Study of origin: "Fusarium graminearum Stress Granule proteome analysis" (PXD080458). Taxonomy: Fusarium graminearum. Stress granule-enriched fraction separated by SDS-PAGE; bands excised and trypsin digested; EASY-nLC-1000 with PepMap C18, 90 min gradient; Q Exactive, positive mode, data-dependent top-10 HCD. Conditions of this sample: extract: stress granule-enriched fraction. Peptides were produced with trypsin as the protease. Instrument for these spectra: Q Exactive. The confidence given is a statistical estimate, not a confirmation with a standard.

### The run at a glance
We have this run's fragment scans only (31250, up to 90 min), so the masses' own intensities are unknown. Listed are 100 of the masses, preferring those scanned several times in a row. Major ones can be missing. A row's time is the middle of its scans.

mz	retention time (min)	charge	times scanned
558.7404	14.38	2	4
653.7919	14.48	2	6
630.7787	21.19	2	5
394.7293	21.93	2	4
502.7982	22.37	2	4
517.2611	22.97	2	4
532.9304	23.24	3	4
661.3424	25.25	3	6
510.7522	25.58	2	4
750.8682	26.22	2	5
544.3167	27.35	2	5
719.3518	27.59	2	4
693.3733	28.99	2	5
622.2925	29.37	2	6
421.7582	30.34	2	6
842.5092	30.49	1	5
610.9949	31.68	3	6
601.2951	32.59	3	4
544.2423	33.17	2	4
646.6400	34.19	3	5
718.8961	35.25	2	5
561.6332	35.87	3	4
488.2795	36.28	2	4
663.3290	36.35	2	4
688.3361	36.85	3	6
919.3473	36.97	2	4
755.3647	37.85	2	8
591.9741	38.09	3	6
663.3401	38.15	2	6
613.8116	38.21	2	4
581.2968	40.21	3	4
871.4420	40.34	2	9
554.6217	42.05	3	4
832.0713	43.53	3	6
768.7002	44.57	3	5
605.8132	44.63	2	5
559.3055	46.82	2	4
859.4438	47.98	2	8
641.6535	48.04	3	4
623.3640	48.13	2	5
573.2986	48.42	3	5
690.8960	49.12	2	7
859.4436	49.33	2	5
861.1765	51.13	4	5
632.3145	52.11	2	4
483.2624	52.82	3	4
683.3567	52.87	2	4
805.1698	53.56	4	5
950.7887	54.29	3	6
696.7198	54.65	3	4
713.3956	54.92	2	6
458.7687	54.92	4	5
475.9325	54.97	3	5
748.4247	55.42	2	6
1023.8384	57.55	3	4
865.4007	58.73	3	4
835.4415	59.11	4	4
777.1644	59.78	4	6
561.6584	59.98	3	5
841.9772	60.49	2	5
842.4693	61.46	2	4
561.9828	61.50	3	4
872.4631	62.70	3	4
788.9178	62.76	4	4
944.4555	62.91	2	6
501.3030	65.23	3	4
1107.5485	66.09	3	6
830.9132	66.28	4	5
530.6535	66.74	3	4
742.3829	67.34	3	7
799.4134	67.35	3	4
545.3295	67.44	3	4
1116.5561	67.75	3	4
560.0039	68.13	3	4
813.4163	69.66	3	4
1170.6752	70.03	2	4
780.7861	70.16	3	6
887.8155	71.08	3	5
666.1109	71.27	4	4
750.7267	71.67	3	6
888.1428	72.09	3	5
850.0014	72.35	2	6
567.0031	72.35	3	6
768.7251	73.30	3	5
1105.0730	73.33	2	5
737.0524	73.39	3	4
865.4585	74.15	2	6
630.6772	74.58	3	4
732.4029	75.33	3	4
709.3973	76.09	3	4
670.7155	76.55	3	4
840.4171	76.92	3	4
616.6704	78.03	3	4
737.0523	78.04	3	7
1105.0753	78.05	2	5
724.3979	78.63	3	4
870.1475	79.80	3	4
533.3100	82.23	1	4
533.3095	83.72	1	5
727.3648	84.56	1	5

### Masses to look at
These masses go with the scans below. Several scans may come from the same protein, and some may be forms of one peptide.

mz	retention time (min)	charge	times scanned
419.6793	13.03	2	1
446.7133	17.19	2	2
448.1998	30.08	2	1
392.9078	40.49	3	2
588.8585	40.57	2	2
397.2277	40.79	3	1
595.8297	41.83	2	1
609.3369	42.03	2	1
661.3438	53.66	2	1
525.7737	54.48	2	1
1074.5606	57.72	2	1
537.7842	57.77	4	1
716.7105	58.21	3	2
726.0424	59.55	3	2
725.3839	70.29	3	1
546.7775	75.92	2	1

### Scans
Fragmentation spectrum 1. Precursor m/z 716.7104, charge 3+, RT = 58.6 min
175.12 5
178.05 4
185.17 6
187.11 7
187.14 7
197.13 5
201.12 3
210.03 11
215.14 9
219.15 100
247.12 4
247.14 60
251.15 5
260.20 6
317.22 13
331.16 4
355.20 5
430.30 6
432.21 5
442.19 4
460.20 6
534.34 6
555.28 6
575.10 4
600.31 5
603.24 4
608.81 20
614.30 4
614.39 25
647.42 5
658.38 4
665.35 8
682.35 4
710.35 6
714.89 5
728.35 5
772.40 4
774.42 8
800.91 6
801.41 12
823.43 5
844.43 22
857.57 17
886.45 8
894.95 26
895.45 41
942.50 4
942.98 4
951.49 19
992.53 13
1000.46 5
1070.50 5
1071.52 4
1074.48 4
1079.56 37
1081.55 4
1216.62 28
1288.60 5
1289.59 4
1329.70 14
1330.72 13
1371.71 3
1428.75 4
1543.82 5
Leading candidate: FVITSGDVIHSFAC[Carbamidomethyl]PSLGIK
Match probability: 0.99
Protein: Cytochrome c oxidase subunit 2 (cox2, A0A0E3SWY7, Gibberella zeae)
Identified fragments:
- 260.20: y2
- 317.22: y3
- 430.30: y4
- 614.39: y6
- 774.42: y7
- 992.53: y9
- 1079.56: y10
- 1216.62: y11
- 608.81: y11^2
- 1329.70: y12
- 665.35: y12^2
- 714.89: y13^2
- 772.40: y14^2
- 800.91: y15^2
- 844.43: y16^2
- 894.95: y17^2
- 951.49: y18^2
- 247.14: b2
- 600.31: y11-NH3^2
- 942.50: y18-H2O^2
- 942.98: y18-NH3^2
- 801.41: b8-H2O
- 219.15: a2
- 187.14: internal IT-CO
- 197.13: internal IT-H2O
- 201.12: internal SL
- 215.14: internal IT
- 251.15: internal IH
- 355.20: internal PSLG
- 895.45: y17^2 iso1

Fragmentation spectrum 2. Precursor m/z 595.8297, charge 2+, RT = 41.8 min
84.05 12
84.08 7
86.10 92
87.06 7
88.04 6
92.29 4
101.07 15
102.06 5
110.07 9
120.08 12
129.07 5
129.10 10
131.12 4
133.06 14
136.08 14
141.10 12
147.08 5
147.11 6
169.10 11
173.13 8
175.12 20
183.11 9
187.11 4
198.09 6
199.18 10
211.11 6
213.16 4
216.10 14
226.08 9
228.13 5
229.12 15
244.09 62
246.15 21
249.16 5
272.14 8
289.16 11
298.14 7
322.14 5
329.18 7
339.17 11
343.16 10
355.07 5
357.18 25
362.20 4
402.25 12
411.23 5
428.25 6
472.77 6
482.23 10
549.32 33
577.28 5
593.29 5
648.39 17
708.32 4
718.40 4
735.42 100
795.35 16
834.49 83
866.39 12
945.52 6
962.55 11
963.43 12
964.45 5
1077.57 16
Leading candidate: LN[Deamidated]QVSVFINR
Match probability: 0.99
Protein: Cytochrome c oxidase subunit 2 (cox2, A0A0E3SWY7, Gibberella zeae)
Identified fragments:
- 175.12: y1
- 289.16: y2
- 402.25: y3
- 549.32: y4
- 648.39: y5
- 735.42: y6
- 834.49: y7
- 962.55: y8
- 1077.57: y9
- 229.12: b2
- 357.18: b3
- 272.14: y2-NH3
- 945.52: y8-NH3
- 472.77: y8-H2O^2
- 211.11: b2-H2O
- 339.17: b3-H2O
- 329.18: a3
- 169.10: internal VS-H2O
- 187.11: internal VS
- 216.10: internal N[Deamidated]Q-CO
- 228.13: internal QV
- 244.09: internal N[Deamidated]Q
- 343.16: internal N[Deamidated]QV
- 84.05: Imm-Q-NH3
- 86.10: Imm-L/I
- 87.06: Imm-N
- 101.07: Imm-Q
- 120.08: Imm-F

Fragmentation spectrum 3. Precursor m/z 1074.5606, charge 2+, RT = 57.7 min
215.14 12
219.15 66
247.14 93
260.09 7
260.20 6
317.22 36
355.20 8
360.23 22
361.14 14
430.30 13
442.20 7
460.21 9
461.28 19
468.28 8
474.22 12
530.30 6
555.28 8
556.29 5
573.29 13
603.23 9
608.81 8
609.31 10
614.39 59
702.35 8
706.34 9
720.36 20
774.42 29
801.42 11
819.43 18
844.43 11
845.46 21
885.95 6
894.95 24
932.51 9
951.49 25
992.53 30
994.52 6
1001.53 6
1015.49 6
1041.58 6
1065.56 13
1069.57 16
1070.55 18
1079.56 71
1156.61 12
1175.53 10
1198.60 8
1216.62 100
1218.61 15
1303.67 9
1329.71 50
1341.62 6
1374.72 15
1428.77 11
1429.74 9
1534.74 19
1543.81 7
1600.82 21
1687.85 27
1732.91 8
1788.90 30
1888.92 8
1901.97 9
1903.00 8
Same neutral mass as scan 1, in a different charge state. Shared peaks include scan 1's y9, y10, y11, y11^2, y12, y16^2, y17^2 and y18^2.
Leading candidate: FVITSGDVIHSFAC[Carbamidomethyl]PSLGIK
Match probability: 0.99
Protein: Cytochrome c oxidase subunit 2 (cox2, A0A0E3SWY7, Gibberella zeae)
Identified fragments:
- 260.20: y2
- 317.22: y3
- 430.30: y4
- 614.39: y6
- 774.42: y7
- 845.46: y8
- 992.53: y9
- 1079.56: y10
- 1216.62: y11
- 608.81: y11^2
- 1329.71: y12
- 1428.77: y13
- 1543.81: y14
- 1600.82: y15
- 1687.85: y16
- 844.43: y16^2
- 1788.90: y17
- 894.95: y17^2
- 951.49: y18^2
- 247.14: b2
- 360.23: b3
- 461.28: b4
- 720.36: b7
- 819.43: b8
- 932.51: b9
- 1069.57: b10
- 1156.61: b11
- 1303.67: b12
- 1374.72: b13
- 1534.74: b14
- 1888.92: b18
- 1198.60: y11-H2O
- 885.95: y17-H2O^2
- 530.30: b5-H2O
- 702.35: b7-H2O
- 801.42: b8-H2O
- 219.15: a2
- 1041.58: a10
- 1065.56: parent-H2O^2
- 215.14: internal IT
- 260.09: internal SGD
- 355.20: internal PSLG
- 361.14: internal TSGD
- 468.28: internal PSLGI

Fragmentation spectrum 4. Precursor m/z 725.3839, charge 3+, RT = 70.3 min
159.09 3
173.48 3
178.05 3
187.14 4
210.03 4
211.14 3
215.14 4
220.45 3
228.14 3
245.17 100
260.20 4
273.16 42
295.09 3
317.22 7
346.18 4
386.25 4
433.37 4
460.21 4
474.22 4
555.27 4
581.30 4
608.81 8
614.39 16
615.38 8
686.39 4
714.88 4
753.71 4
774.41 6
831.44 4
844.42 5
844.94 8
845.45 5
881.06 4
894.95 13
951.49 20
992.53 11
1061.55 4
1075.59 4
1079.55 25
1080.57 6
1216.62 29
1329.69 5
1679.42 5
Relative to scan 1, the neutral mass is about 26.02 Da heavier. Shared peaks include that scan's y9, y10, y11, y11^2, y13^2, y16^2, y17^2 and y18^2. Shifted by that mass: that scan's b2 to 273.16.
Leading candidate: [Delta:H(2)C(2)]-FVITSGDVIHSFAC[Carbamidomethyl]PSLGIK
Match probability: 0.80
Also possible: something else, 0.20
Protein: Cytochrome c oxidase subunit 2 (cox2, A0A0E3SWY7, Gibberella zeae), if the peptide is right
Identified fragments:
- 260.20: y2
- 317.22: y3
- 614.39: y6
- 774.41: y7
- 992.53: y9
- 1079.55: y10
- 1216.62: y11
- 608.81: y11^2
- 714.88: y13^2
- 844.42: y16^2
- 894.95: y17^2
- 951.49: y18^2
- 273.16: b2
- 386.25: b3
- 845.45: b8
- 1329.69: b12
- 1061.55: y10-H2O
- 245.17: a2
- 187.14: internal IT-CO
- 215.14: internal IT

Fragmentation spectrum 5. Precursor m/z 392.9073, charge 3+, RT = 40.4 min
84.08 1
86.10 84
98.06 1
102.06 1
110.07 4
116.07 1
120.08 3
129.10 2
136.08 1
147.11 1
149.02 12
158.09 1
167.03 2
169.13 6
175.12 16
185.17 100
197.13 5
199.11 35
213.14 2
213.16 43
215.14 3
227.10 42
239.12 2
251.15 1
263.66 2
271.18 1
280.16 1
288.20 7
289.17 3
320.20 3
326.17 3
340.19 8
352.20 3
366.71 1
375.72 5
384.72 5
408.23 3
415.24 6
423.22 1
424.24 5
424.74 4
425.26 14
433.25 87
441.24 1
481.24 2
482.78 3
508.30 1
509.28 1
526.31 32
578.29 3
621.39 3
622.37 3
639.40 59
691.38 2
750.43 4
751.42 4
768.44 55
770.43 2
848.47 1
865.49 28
Leading candidate: VIVPELTHIR
Match probability: 0.99
Protein: Cytochrome c oxidase subunit 2 (cox2, A0A0E3SWY7, Gibberella zeae)
Identified fragments:
- 175.12: y1
- 288.20: y2
- 425.26: y3
- 213.14: y3^2
- 526.31: y4
- 263.66: y4^2
- 639.40: y5
- 320.20: y5^2
- 768.44: y6
- 384.72: y6^2
- 865.49: y7
- 433.25: y7^2
- 289.17: y7^3
- 482.78: y8^2
- 213.16: b2
- 158.09: y1-NH3
- 271.18: y2-NH3
- 408.23: y3-NH3
- 508.30: y4-H2O
- 509.28: y4-NH3
- 621.39: y5-H2O
- 622.37: y5-NH3
- 750.43: y6-H2O
- 375.72: y6-H2O^2
- 848.47: y7-NH3
- 424.24: y7-H2O^2
- 185.17: a2
- 169.13: internal VP-CO
- 197.13: internal VP
- 199.11: internal PE-CO
- 215.14: internal LT
- 227.10: internal PE
- 239.12: internal TH
- 251.15: internal HI
- 326.17: internal VPE
- 340.19: internal PEL
- 352.20: internal LTH
- 441.24: internal PELT
- 481.24: internal ELTH
- 578.29: internal PELTH
- 691.38: internal PELTHI
- 86.10: Imm-L/I
- 102.06: Imm-E
- 110.07: Imm-H

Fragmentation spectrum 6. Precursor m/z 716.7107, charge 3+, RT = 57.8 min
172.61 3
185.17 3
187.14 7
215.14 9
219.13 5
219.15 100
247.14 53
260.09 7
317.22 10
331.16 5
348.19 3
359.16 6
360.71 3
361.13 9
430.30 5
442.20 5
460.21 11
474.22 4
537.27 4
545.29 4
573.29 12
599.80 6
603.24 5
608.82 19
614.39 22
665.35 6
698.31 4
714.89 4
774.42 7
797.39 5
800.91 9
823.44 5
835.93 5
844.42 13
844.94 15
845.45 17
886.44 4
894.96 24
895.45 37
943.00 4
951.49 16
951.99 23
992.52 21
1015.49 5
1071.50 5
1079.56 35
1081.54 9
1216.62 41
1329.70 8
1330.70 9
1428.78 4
Same precursor as scan 1. Shared peaks include scan 1's y11^2, y12, y12^2, y13^2, y15^2, y16^2, y17^2 and y18^2.
Leading candidate: FVITSGDVIHSFAC[Carbamidomethyl]PSLGIK
Match probability: 0.99
Protein: Cytochrome c oxidase subunit 2 (cox2, A0A0E3SWY7, Gibberella zeae)
Identified fragments:
- 317.22: y3
- 430.30: y4
- 614.39: y6
- 774.42: y7
- 845.45: y8
- 992.52: y9
- 1079.56: y10
- 1216.62: y11
- 608.82: y11^2
- 1329.70: y12
- 665.35: y12^2
- 1428.78: y13
- 714.89: y13^2
- 800.91: y15^2
- 844.42: y16^2
- 894.96: y17^2
- 951.49: y18^2
- 247.14: b2
- 599.80: y11-H2O^2
- 835.93: y16-NH3^2
- 886.44: y17-NH3^2
- 219.15: a2
- 187.14: internal IT-CO
- 215.14: internal IT
- 260.09: internal SGD
- 359.16: internal SGDV
- 361.13: internal TSGD
- 895.45: y17^2 iso1
- 951.99: y18^2 iso1
- 1330.70: y12 iso1

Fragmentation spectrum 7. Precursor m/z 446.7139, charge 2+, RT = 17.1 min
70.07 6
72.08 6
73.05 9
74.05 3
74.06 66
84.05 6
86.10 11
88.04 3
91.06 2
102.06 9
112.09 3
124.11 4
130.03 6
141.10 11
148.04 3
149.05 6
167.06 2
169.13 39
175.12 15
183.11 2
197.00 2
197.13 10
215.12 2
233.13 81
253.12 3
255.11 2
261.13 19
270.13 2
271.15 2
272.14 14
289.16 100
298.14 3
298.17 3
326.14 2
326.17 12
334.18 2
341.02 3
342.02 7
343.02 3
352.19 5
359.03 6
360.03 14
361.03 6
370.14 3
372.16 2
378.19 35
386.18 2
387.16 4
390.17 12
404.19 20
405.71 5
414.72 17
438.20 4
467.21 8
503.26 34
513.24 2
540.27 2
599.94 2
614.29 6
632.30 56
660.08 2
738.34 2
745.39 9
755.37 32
Leading candidate: M[Oxidation]LEVDNR
Match probability: 0.99
Protein: Cytochrome c oxidase subunit 2 (cox2, A0A0E3SWY7, Gibberella zeae)
Identified fragments:
- 175.12: y1
- 289.16: y2
- 404.19: y3
- 503.26: y4
- 632.30: y5
- 745.39: y6
- 261.13: b2
- 390.17: b3
- 271.15: y2-H2O
- 272.14: y2-NH3
- 386.18: y3-H2O
- 387.16: y3-NH3
- 614.29: y5-H2O
- 197.13: b2-CH4SO
- 326.17: b3-CH4SO
- 372.16: b3-H2O
- 540.27: b5-CH4SO
- 233.13: a2
- 414.72: parent-CH4SO^2
- 438.20: parent-NH3^2
- 72.08: Imm-V
- 84.05: Imm-E-H2O
- 86.10: Imm-L/I
- 88.04: Imm-D
- 102.06: Imm-E
- 112.09: Imm-R-NH3

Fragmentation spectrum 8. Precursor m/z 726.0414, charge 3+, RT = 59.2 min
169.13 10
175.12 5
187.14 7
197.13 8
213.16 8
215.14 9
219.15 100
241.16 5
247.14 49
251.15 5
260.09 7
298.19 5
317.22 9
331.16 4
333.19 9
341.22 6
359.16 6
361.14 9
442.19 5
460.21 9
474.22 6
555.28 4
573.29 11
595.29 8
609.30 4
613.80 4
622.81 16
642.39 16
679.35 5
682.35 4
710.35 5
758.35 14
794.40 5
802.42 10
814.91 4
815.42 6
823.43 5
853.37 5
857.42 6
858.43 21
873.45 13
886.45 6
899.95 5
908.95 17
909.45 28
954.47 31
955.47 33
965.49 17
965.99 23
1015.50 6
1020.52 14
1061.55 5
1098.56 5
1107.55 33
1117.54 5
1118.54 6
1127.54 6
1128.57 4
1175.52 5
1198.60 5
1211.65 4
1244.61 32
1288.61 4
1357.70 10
Compared with scan 6, this peptide measures about 27.99 Da heavier. The peaks in common include that scan's b2 and y3. Moved by the same mass: that scan's y6 to 642.39, y7 to 802.42, y8 to 873.45, y9 to 1020.52, y10 to 1107.55.
Leading candidate: FVITSGDVIHSFAC[Carbamidomethyl]PS[Formyl]LGIK
Match probability: 0.85
Also possible: something else, 0.15
Protein: Cytochrome c oxidase subunit 2 (cox2, A0A0E3SWY7, Gibberella zeae)
Identified fragments:
- 317.22: y3
- 642.39: y6
- 802.42: y7
- 873.45: y8
- 1020.52: y9
- 1107.55: y10
- 1244.61: y11
- 622.81: y11^2
- 1357.70: y12
- 679.35: y12^2
- 814.91: y15^2
- 858.43: y16^2
- 908.95: y17^2
- 965.49: y18^2
- 247.14: b2
- 1015.50: b19^2
- 613.80: y11-H2O^2
- 899.95: y17-H2O^2
- 219.15: a2
- 187.14: internal IT-CO
- 197.13: internal IT-H2O
- 213.16: internal VI
- 215.14: internal IT
- 251.15: internal IH
- 260.09: internal SGD
- 359.16: internal SGDV
- 361.14: internal TSGD
- 815.42: y15^2 iso1
- 909.45: y17^2 iso1
- 965.99: y18^2 iso1

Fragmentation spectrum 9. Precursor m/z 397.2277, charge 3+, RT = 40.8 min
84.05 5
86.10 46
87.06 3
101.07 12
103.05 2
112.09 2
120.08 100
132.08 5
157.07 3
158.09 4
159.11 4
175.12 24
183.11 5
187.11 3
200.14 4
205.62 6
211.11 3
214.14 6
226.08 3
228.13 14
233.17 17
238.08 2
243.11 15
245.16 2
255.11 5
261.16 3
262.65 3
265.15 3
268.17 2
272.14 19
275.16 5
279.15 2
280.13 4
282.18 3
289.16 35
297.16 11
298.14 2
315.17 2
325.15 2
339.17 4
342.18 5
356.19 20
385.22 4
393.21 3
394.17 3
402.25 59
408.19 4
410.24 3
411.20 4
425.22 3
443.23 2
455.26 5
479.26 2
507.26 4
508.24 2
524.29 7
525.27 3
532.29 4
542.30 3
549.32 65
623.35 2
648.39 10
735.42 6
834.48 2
Against scan 2, the neutral mass is about 0.98 Da lighter. Recurring here: that scan's y1, y2, y3, y4, y5, y6 and y7. Moved by the same mass: that scan's b2 to 228.13, b3 to 356.19.
Leading candidate: LNQVSVFINR
Match probability: 0.99
Protein: Cytochrome c oxidase subunit 2 (cox2, A0A0E3SWY7, Gibberella zeae)
Identified fragments:
- 175.12: y1
- 289.16: y2
- 402.25: y3
- 549.32: y4
- 275.16: y4^2
- 648.39: y5
- 735.42: y6
- 834.48: y7
- 228.13: b2
- 356.19: b3
- 455.26: b4
- 542.30: b5
- 158.09: y1-NH3
- 272.14: y2-NH3
- 385.22: y3-NH3
- 532.29: y4-NH3
- 211.11: b2-NH3
- 339.17: b3-NH3
- 524.29: b5-H2O
- 525.27: b5-NH3
- 623.35: b6-H2O
- 200.14: a2
- 159.11: internal VS-CO
- 187.11: internal VS
- 233.17: internal FI-CO
- 243.11: internal NQ
- 261.16: internal FI
- 297.16: internal QVS-H2O
- 315.17: internal QVS
- 342.18: internal NQV
- 84.05: Imm-Q-NH3
- 86.10: Imm-L/I
- 87.06: Imm-N
- 101.07: Imm-Q
- 112.09: Imm-R-NH3
- 120.08: Imm-F

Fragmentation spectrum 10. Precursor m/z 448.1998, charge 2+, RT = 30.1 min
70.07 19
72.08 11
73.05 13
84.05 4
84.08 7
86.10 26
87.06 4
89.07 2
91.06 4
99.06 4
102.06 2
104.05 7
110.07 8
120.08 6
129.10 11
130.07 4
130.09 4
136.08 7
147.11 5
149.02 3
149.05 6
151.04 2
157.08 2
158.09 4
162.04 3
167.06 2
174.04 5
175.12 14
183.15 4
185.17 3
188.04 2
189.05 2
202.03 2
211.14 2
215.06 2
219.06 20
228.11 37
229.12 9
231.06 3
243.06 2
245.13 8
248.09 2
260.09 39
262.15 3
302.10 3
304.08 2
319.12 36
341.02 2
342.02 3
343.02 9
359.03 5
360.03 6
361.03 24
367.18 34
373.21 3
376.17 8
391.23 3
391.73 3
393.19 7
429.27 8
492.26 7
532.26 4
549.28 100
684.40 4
Leading candidate: unassigned

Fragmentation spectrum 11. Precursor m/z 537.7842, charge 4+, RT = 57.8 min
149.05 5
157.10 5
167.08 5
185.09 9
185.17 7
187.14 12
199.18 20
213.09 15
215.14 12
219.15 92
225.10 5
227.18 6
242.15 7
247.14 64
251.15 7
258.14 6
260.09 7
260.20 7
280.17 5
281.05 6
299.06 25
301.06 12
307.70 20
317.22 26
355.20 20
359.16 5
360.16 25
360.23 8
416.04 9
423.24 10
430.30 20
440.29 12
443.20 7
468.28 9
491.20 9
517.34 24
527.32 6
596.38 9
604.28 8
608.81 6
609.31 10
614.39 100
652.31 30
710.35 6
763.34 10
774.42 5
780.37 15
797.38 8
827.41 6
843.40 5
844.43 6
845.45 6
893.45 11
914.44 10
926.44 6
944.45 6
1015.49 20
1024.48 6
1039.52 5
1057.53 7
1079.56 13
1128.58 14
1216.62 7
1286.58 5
The same neutral mass as scan 3, in a different charge state and at about the same time. Recurring here: scan 3's y4, y6, y7, y8, y10, y11, y11^2 and y16^2.
Leading candidate: FVITSGDVIHSFAC[Carbamidomethyl]PSLGIK
Match probability: 0.99
Protein: Cytochrome c oxidase subunit 2 (cox2, A0A0E3SWY7, Gibberella zeae)
Identified fragments:
- 260.20: y2
- 317.22: y3
- 430.30: y4
- 517.34: y5
- 614.39: y6
- 307.70: y6^2
- 774.42: y7
- 845.45: y8
- 423.24: y8^2
- 1079.56: y10
- 1216.62: y11
- 608.81: y11^2
- 844.43: y16^2
- 247.14: b2
- 360.23: b3
- 596.38: y6-H2O
- 219.15: a2
- 157.10: internal PS-CO
- 167.08: internal PS-H2O
- 185.09: internal PS
- 187.14: internal IT-CO
- 215.14: internal IT
- 225.10: internal HS
- 251.15: internal IH
- 258.14: internal SLG
- 260.09: internal SGD
- 355.20: internal PSLG
- 359.16: internal SGDV
- 443.20: internal HSFA
- 468.28: internal PSLGI
Likely co-fragmented peptide: IIPDFMLQGGDFTR (3+), giving b2 227.18, y6 652.31, y7 780.37, y8 893.45, y11 1286.58

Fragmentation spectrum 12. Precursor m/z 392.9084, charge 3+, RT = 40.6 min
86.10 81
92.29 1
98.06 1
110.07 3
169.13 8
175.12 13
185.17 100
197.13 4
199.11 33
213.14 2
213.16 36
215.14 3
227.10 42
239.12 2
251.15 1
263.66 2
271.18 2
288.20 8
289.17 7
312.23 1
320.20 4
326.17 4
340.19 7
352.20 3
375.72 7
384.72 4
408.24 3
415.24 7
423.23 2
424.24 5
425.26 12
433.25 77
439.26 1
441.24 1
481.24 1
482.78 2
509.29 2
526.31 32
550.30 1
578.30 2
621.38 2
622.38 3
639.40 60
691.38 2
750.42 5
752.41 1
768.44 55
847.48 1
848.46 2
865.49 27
The same precursor as scan 5 and at about the same time. Recurring here: scan 5's y5, y5^2, y6, y6^2, y7, y7^2, y7^3 and y8^2.
Leading candidate: VIVPELTHIR
Match probability: 0.99
Protein: Cytochrome c oxidase subunit 2 (cox2, A0A0E3SWY7, Gibberella zeae)
Identified fragments:
- 175.12: y1
- 288.20: y2
- 425.26: y3
- 213.14: y3^2
- 526.31: y4
- 263.66: y4^2
- 639.40: y5
- 320.20: y5^2
- 768.44: y6
- 384.72: y6^2
- 865.49: y7
- 433.25: y7^2
- 289.17: y7^3
- 482.78: y8^2
- 213.16: b2
- 312.23: b3
- 271.18: y2-NH3
- 408.24: y3-NH3
- 509.29: y4-NH3
- 621.38: y5-H2O
- 622.38: y5-NH3
- 750.42: y6-H2O
- 375.72: y6-H2O^2
- 847.48: y7-H2O
- 848.46: y7-NH3
- 424.24: y7-H2O^2
- 185.17: a2
- 169.13: internal VP-CO
- 197.13: internal VP
- 199.11: internal PE-CO
- 215.14: internal LT
- 227.10: internal PE
- 239.12: internal TH
- 251.15: internal HI
- 326.17: internal VPE
- 340.19: internal PEL
- 352.20: internal LTH
- 439.26: internal IVPE
- 441.24: internal PELT
- 481.24: internal ELTH
- 578.30: internal PELTH
- 691.38: internal PELTHI
- 86.10: Imm-L/I
- 110.07: Imm-H

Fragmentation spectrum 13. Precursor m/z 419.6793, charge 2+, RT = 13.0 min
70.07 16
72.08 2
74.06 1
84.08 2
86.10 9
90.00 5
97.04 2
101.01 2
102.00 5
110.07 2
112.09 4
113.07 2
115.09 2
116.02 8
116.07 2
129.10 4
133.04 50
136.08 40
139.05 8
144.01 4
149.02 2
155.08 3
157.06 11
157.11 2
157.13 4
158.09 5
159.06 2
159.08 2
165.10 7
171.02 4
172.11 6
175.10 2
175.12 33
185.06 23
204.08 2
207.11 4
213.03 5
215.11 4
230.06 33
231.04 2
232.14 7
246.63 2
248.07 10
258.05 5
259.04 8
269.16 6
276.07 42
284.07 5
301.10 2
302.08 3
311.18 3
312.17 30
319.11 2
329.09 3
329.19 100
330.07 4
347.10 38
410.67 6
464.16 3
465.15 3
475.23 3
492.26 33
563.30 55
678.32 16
Leading candidate: C[Carbamidomethyl]DAYPGR
Match probability: 0.99
Protein: Cytochrome c oxidase subunit 2 (cox2, A0A0E3SWY7, Gibberella zeae)
Identified fragments:
- 175.12: y1
- 232.14: y2
- 329.19: y3
- 492.26: y4
- 246.63: y4^2
- 563.30: y5
- 678.32: y6
- 276.07: b2
- 347.10: b3
- 157.11: y1-H2O
- 158.09: y1-NH3
- 215.11: y2-NH3
- 311.18: y3-H2O
- 312.17: y3-NH3
- 475.23: y4-NH3
- 258.05: b2-H2O
- 329.09: b3-H2O
- 133.04: a1
- 248.07: a2
- 319.11: a3
- 410.67: parent-H2O^2
- 155.08: internal PG
- 70.07: Imm-P
- 112.09: Imm-R-NH3
- 136.08: Imm-Y

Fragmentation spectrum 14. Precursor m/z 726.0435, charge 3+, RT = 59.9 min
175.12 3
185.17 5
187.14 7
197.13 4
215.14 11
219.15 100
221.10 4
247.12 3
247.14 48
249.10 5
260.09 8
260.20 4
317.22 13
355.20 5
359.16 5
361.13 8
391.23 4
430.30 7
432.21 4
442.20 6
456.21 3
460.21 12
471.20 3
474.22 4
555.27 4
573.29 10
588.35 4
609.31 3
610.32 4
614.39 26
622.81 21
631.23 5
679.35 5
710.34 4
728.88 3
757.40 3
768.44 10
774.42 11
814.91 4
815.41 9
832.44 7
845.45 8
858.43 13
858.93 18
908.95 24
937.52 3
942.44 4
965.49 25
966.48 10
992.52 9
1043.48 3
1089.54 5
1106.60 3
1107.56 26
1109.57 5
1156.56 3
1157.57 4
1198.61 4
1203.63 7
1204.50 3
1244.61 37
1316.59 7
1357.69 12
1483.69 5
Same precursor as scan 8. A modification may sit on another residue here, which would move the fragments between the two sites. The peaks in common include scan 8's y11, y11^2, y12, y12^2, y15^2, y16^2, y17^2 and y18^2.
Leading candidate: FVITSGDVIHS[Formyl]FAC[Carbamidomethyl]PSLGIK
Match probability: 0.90
Protein: Cytochrome c oxidase subunit 2 (cox2, A0A0E3SWY7, Gibberella zeae)
Identified fragments:
- 260.20: y2
- 317.22: y3
- 430.30: y4
- 614.39: y6
- 774.42: y7
- 845.45: y8
- 992.52: y9
- 1107.56: y10
- 1244.61: y11
- 622.81: y11^2
- 1357.69: y12
- 679.35: y12^2
- 728.88: y13^2
- 814.91: y15^2
- 858.43: y16^2
- 908.95: y17^2
- 965.49: y18^2
- 247.14: b2
- 757.40: y7-NH3
- 1089.54: y10-H2O
- 219.15: a2
- 187.14: internal IT-CO
- 197.13: internal IT-H2O
- 215.14: internal IT
- 260.09: internal SGD
- 355.20: internal PSLG
- 359.16: internal SGDV
- 361.13: internal TSGD
- 471.20: internal HS[Formyl]FA
- 858.93: y16^2 iso1

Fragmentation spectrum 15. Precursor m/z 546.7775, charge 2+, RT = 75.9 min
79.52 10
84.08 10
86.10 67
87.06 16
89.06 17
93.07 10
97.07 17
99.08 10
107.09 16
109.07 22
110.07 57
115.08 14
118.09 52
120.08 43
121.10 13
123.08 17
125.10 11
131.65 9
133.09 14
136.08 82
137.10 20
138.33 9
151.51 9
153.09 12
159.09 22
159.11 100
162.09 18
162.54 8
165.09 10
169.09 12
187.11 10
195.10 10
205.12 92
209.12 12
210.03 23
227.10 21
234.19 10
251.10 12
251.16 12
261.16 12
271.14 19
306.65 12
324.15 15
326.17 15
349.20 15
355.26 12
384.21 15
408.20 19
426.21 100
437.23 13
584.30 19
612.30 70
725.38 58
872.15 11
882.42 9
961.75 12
Leading candidate: [Acetyl]-FVHWLYSV
Match probability: 0.85
Also possible: something else, 0.15
Protein: Cytochrome c oxidase subunit 2 (cox2, A0A0E3SWY7, Gibberella zeae)
Identified fragments:
- 118.09: y1
- 205.12: y2
- 426.21: b3
- 612.30: b4
- 306.65: b4^2
- 725.38: b5
- 187.11: y2-H2O
- 271.14: b2-H2O
- 408.20: b3-H2O
- 162.09: a1
- 261.16: a2
- 584.30: a4
- 251.10: internal YS
- 324.15: internal HW
- 437.23: internal HWL
- 86.10: Imm-L/I
- 110.07: Imm-H
- 120.08: Imm-F
- 136.08: Imm-Y
- 159.09: Imm-W

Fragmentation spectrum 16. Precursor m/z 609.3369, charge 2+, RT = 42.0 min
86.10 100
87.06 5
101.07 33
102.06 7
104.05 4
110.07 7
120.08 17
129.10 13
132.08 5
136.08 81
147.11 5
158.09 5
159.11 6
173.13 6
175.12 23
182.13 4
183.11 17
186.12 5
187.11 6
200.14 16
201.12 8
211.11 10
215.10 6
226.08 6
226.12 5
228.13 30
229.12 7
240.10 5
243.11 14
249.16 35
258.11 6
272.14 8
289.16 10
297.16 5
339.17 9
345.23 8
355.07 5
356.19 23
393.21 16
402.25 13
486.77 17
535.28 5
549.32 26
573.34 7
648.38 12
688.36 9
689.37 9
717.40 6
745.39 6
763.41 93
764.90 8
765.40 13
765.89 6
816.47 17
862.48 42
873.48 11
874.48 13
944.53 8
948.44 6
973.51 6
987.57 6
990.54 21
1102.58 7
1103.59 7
Relative to scan 9, the neutral mass is about 28.00 Da heavier. Shared peaks include that scan's b2, b3, y1, y2, y3, y4 and y5. Moved by the same mass: that scan's y6 to 763.41, y7 to 862.48.
Leading candidate: LNQVS[Formyl]VFINR
Match probability: 0.90
Protein: Cytochrome c oxidase subunit 2 (cox2, A0A0E3SWY7, Gibberella zeae)
Identified fragments:
- 175.12: y1
- 289.16: y2
- 402.25: y3
- 549.32: y4
- 648.38: y5
- 763.41: y6
- 862.48: y7
- 990.54: y8
- 228.13: b2
- 356.19: b3
- 158.09: y1-NH3
- 272.14: y2-NH3
- 973.51: y8-NH3
- 486.77: y8-H2O^2
- 211.11: b2-NH3
- 339.17: b3-NH3
- 200.14: a2
- 187.11: internal VS[Formyl]-CO
- 215.10: internal VS[Formyl]
- 243.11: internal NQ
- 86.10: Imm-L/I
- 87.06: Imm-N
- 101.07: Imm-Q
- 120.08: Imm-F

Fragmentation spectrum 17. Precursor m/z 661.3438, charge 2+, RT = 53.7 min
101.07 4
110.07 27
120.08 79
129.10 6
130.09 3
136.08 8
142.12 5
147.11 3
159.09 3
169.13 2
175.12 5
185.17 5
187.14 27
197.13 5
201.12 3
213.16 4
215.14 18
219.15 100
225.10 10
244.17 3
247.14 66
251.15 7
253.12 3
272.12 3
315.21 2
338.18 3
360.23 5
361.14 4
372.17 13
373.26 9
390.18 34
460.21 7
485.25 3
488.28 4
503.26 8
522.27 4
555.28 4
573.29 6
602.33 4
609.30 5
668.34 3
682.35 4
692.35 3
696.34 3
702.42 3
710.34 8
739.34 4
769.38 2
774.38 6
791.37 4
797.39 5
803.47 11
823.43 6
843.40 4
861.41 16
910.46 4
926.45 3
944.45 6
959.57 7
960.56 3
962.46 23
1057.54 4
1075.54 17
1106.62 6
Compared with scan 3, this peptide measures about 826.43 Da lighter. Shared peaks include scan 3's b2 and b3. Moved by the same mass: that scan's y10 to 253.12 (y2 here), y11 to 390.18 (y3 here), y12 to 503.26 (y4 here), y13 to 602.33 (y5 here), y15 to 774.38 (y7 here).
Leading candidate: FVITSGDVIHSF
Match probability: 0.99
Protein: Cytochrome c oxidase subunit 2 (cox2, A0A0E3SWY7, Gibberella zeae)
Identified fragments:
- 253.12: y2
- 390.18: y3
- 503.26: y4
- 602.33: y5
- 774.38: y7
- 861.41: y8
- 962.46: y9
- 1075.54: y10
- 247.14: b2
- 360.23: b3
- 372.17: y3-H2O
- 485.25: y4-H2O
- 843.40: y8-H2O
- 944.45: y9-H2O
- 1057.54: y10-H2O
- 219.15: a2
- 185.17: internal VI-CO
- 187.14: internal IT-CO
- 197.13: internal IT-H2O
- 213.16: internal VI
- 215.14: internal IT
- 225.10: internal HS
- 251.15: internal IH
- 272.12: internal GDV
- 338.18: internal IHS
- 361.14: internal TSGD
- 110.07: Imm-H
- 120.08: Imm-F

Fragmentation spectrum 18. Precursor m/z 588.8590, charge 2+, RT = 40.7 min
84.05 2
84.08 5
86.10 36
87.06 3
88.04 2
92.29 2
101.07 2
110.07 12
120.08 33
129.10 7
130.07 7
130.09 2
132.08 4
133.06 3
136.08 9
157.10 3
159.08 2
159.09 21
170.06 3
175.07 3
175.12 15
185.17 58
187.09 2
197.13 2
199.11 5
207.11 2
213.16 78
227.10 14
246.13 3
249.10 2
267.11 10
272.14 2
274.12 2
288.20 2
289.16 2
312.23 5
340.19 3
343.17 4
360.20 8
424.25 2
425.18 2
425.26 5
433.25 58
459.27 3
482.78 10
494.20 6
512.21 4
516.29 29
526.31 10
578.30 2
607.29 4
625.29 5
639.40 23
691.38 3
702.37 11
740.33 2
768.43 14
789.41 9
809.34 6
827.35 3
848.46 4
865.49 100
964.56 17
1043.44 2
The same neutral mass as scan 12, at another charge and at about the same time. Recurring here: scan 12's y2, y3, y4, y5, y6, y7, y7^2 and y8^2.
Leading candidate: VIVPELTHIR
Match probability: 0.99
Protein: Cytochrome c oxidase subunit 2 (cox2, A0A0E3SWY7, Gibberella zeae)
Identified fragments:
- 175.12: y1
- 288.20: y2
- 425.26: y3
- 526.31: y4
- 639.40: y5
- 768.43: y6
- 865.49: y7
- 433.25: y7^2
- 964.56: y8
- 482.78: y8^2
- 213.16: b2
- 312.23: b3
- 848.46: y7-NH3
- 424.25: y7-H2O^2
- 185.17: a2
- 197.13: internal VP
- 199.11: internal PE-CO
- 227.10: internal PE
- 340.19: internal PEL
- 578.30: internal PELTH
- 691.38: internal PELTHI
- 84.05: Imm-E-H2O
- 86.10: Imm-L/I
- 110.07: Imm-H

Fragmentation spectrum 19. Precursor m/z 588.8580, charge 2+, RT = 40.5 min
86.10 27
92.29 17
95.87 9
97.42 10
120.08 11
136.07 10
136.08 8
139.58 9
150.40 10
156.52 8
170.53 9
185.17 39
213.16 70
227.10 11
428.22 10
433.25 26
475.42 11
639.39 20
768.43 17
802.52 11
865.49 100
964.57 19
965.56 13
The same neutral mass as scan 5, in a different charge state and at about the same time. Recurring here: scan 5's b2, y5, y6, y7 and y7^2.
Leading candidate: VIVPELTHIR
Match probability: 0.90
Protein: Cytochrome c oxidase subunit 2 (cox2, A0A0E3SWY7, Gibberella zeae)
Identified fragments:
- 639.39: y5
- 768.43: y6
- 865.49: y7
- 433.25: y7^2
- 964.57: y8
- 213.16: b2
- 185.17: a2
- 227.10: internal PE
- 86.10: Imm-L/I

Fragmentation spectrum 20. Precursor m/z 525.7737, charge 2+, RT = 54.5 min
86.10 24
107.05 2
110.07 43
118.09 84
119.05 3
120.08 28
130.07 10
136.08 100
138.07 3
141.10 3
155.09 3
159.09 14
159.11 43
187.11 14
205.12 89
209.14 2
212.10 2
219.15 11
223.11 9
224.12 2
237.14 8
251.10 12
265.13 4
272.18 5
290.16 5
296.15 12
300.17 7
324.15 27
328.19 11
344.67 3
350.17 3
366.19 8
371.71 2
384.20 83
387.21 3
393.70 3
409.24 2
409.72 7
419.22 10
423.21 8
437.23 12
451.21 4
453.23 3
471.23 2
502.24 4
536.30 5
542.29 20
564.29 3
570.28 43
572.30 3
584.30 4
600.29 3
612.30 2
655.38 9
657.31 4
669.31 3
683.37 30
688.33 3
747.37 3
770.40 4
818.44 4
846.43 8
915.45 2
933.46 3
Against scan 15, the neutral mass is about 42.01 Da lighter. Recurring here: scan 15's y1 and y2. Moved by the same mass: that scan's b3 to 384.20, b4 to 570.28, b5 to 683.37.
Leading candidate: FVHWLYSV
Match probability: 0.99
Protein: Cytochrome c oxidase subunit 2 (cox2, A0A0E3SWY7, Gibberella zeae)
Identified fragments:
- 118.09: y1
- 205.12: y2
- 384.20: b3
- 570.28: b4
- 683.37: b5
- 846.43: b6
- 933.46: b7
- 187.11: y2-H2O
- 350.17: y3-H2O
- 393.70: y6-H2O^2
- 366.19: b3-H2O
- 915.45: b7-H2O
- 219.15: a2
- 542.29: a4
- 655.38: a5
- 818.44: a6
- 209.14: internal VH-CO
- 223.11: internal YS-CO
- 237.14: internal VH
- 251.10: internal YS
- 272.18: internal WL-CO
- 296.15: internal HW-CO
- 300.17: internal WL
- 324.15: internal HW
- 423.21: internal VHW
- 437.23: internal HWL
- 536.30: internal VHWL
- 600.29: internal HWLY
- 86.10: Imm-L/I
- 110.07: Imm-H
- 120.08: Imm-F
- 136.08: Imm-Y
- 159.09: Imm-W

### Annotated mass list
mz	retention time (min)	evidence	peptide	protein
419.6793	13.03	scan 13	C[Carbamidomethyl]DAYPGR	cox2
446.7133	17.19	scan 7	M[Oxidation]LEVDNR	cox2
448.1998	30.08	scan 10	no label	-
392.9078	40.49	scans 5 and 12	VIVPELTHIR	cox2
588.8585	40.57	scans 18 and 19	VIVPELTHIR	cox2
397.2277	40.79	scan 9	LNQVSVFINR	cox2
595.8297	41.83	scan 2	LN[Deamidated]QVSVFINR	cox2
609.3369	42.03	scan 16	LNQVS[Formyl]VFINR	cox2
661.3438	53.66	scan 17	FVITSGDVIHSF	cox2
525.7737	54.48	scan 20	FVHWLYSV	cox2
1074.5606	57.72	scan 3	FVITSGDVIHSFAC[Carbamidomethyl]PSLGIK	cox2
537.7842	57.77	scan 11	FVITSGDVIHSFAC[Carbamidomethyl]PSLGIK	cox2
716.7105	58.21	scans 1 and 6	FVITSGDVIHSFAC[Carbamidomethyl]PSLGIK	cox2
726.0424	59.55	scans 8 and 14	FVITSGDVIHS[Formyl]FAC[Carbamidomethyl]PSLGIK	cox2
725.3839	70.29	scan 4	[Delta:H(2)C(2)]-FVITSGDVIHSFAC[Carbamidomethyl]PSLGIK (uncertain)	cox2, if the peptide is right
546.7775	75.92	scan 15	[Acetyl]-FVHWLYSV	cox2

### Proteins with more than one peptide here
- Scans 1, 2, 3, 5, 6, 7, 8, 9, 11, 12, 13, 14, 15, 16, 17, 18, 19 and 20: 7 peptides of Cytochrome c oxidase subunit 2 (cox2, A0A0E3SWY7, Gibberella zeae). These scans cover residues 158-211 and 242-249 of its 249 residues. Scan 4 may belong here too.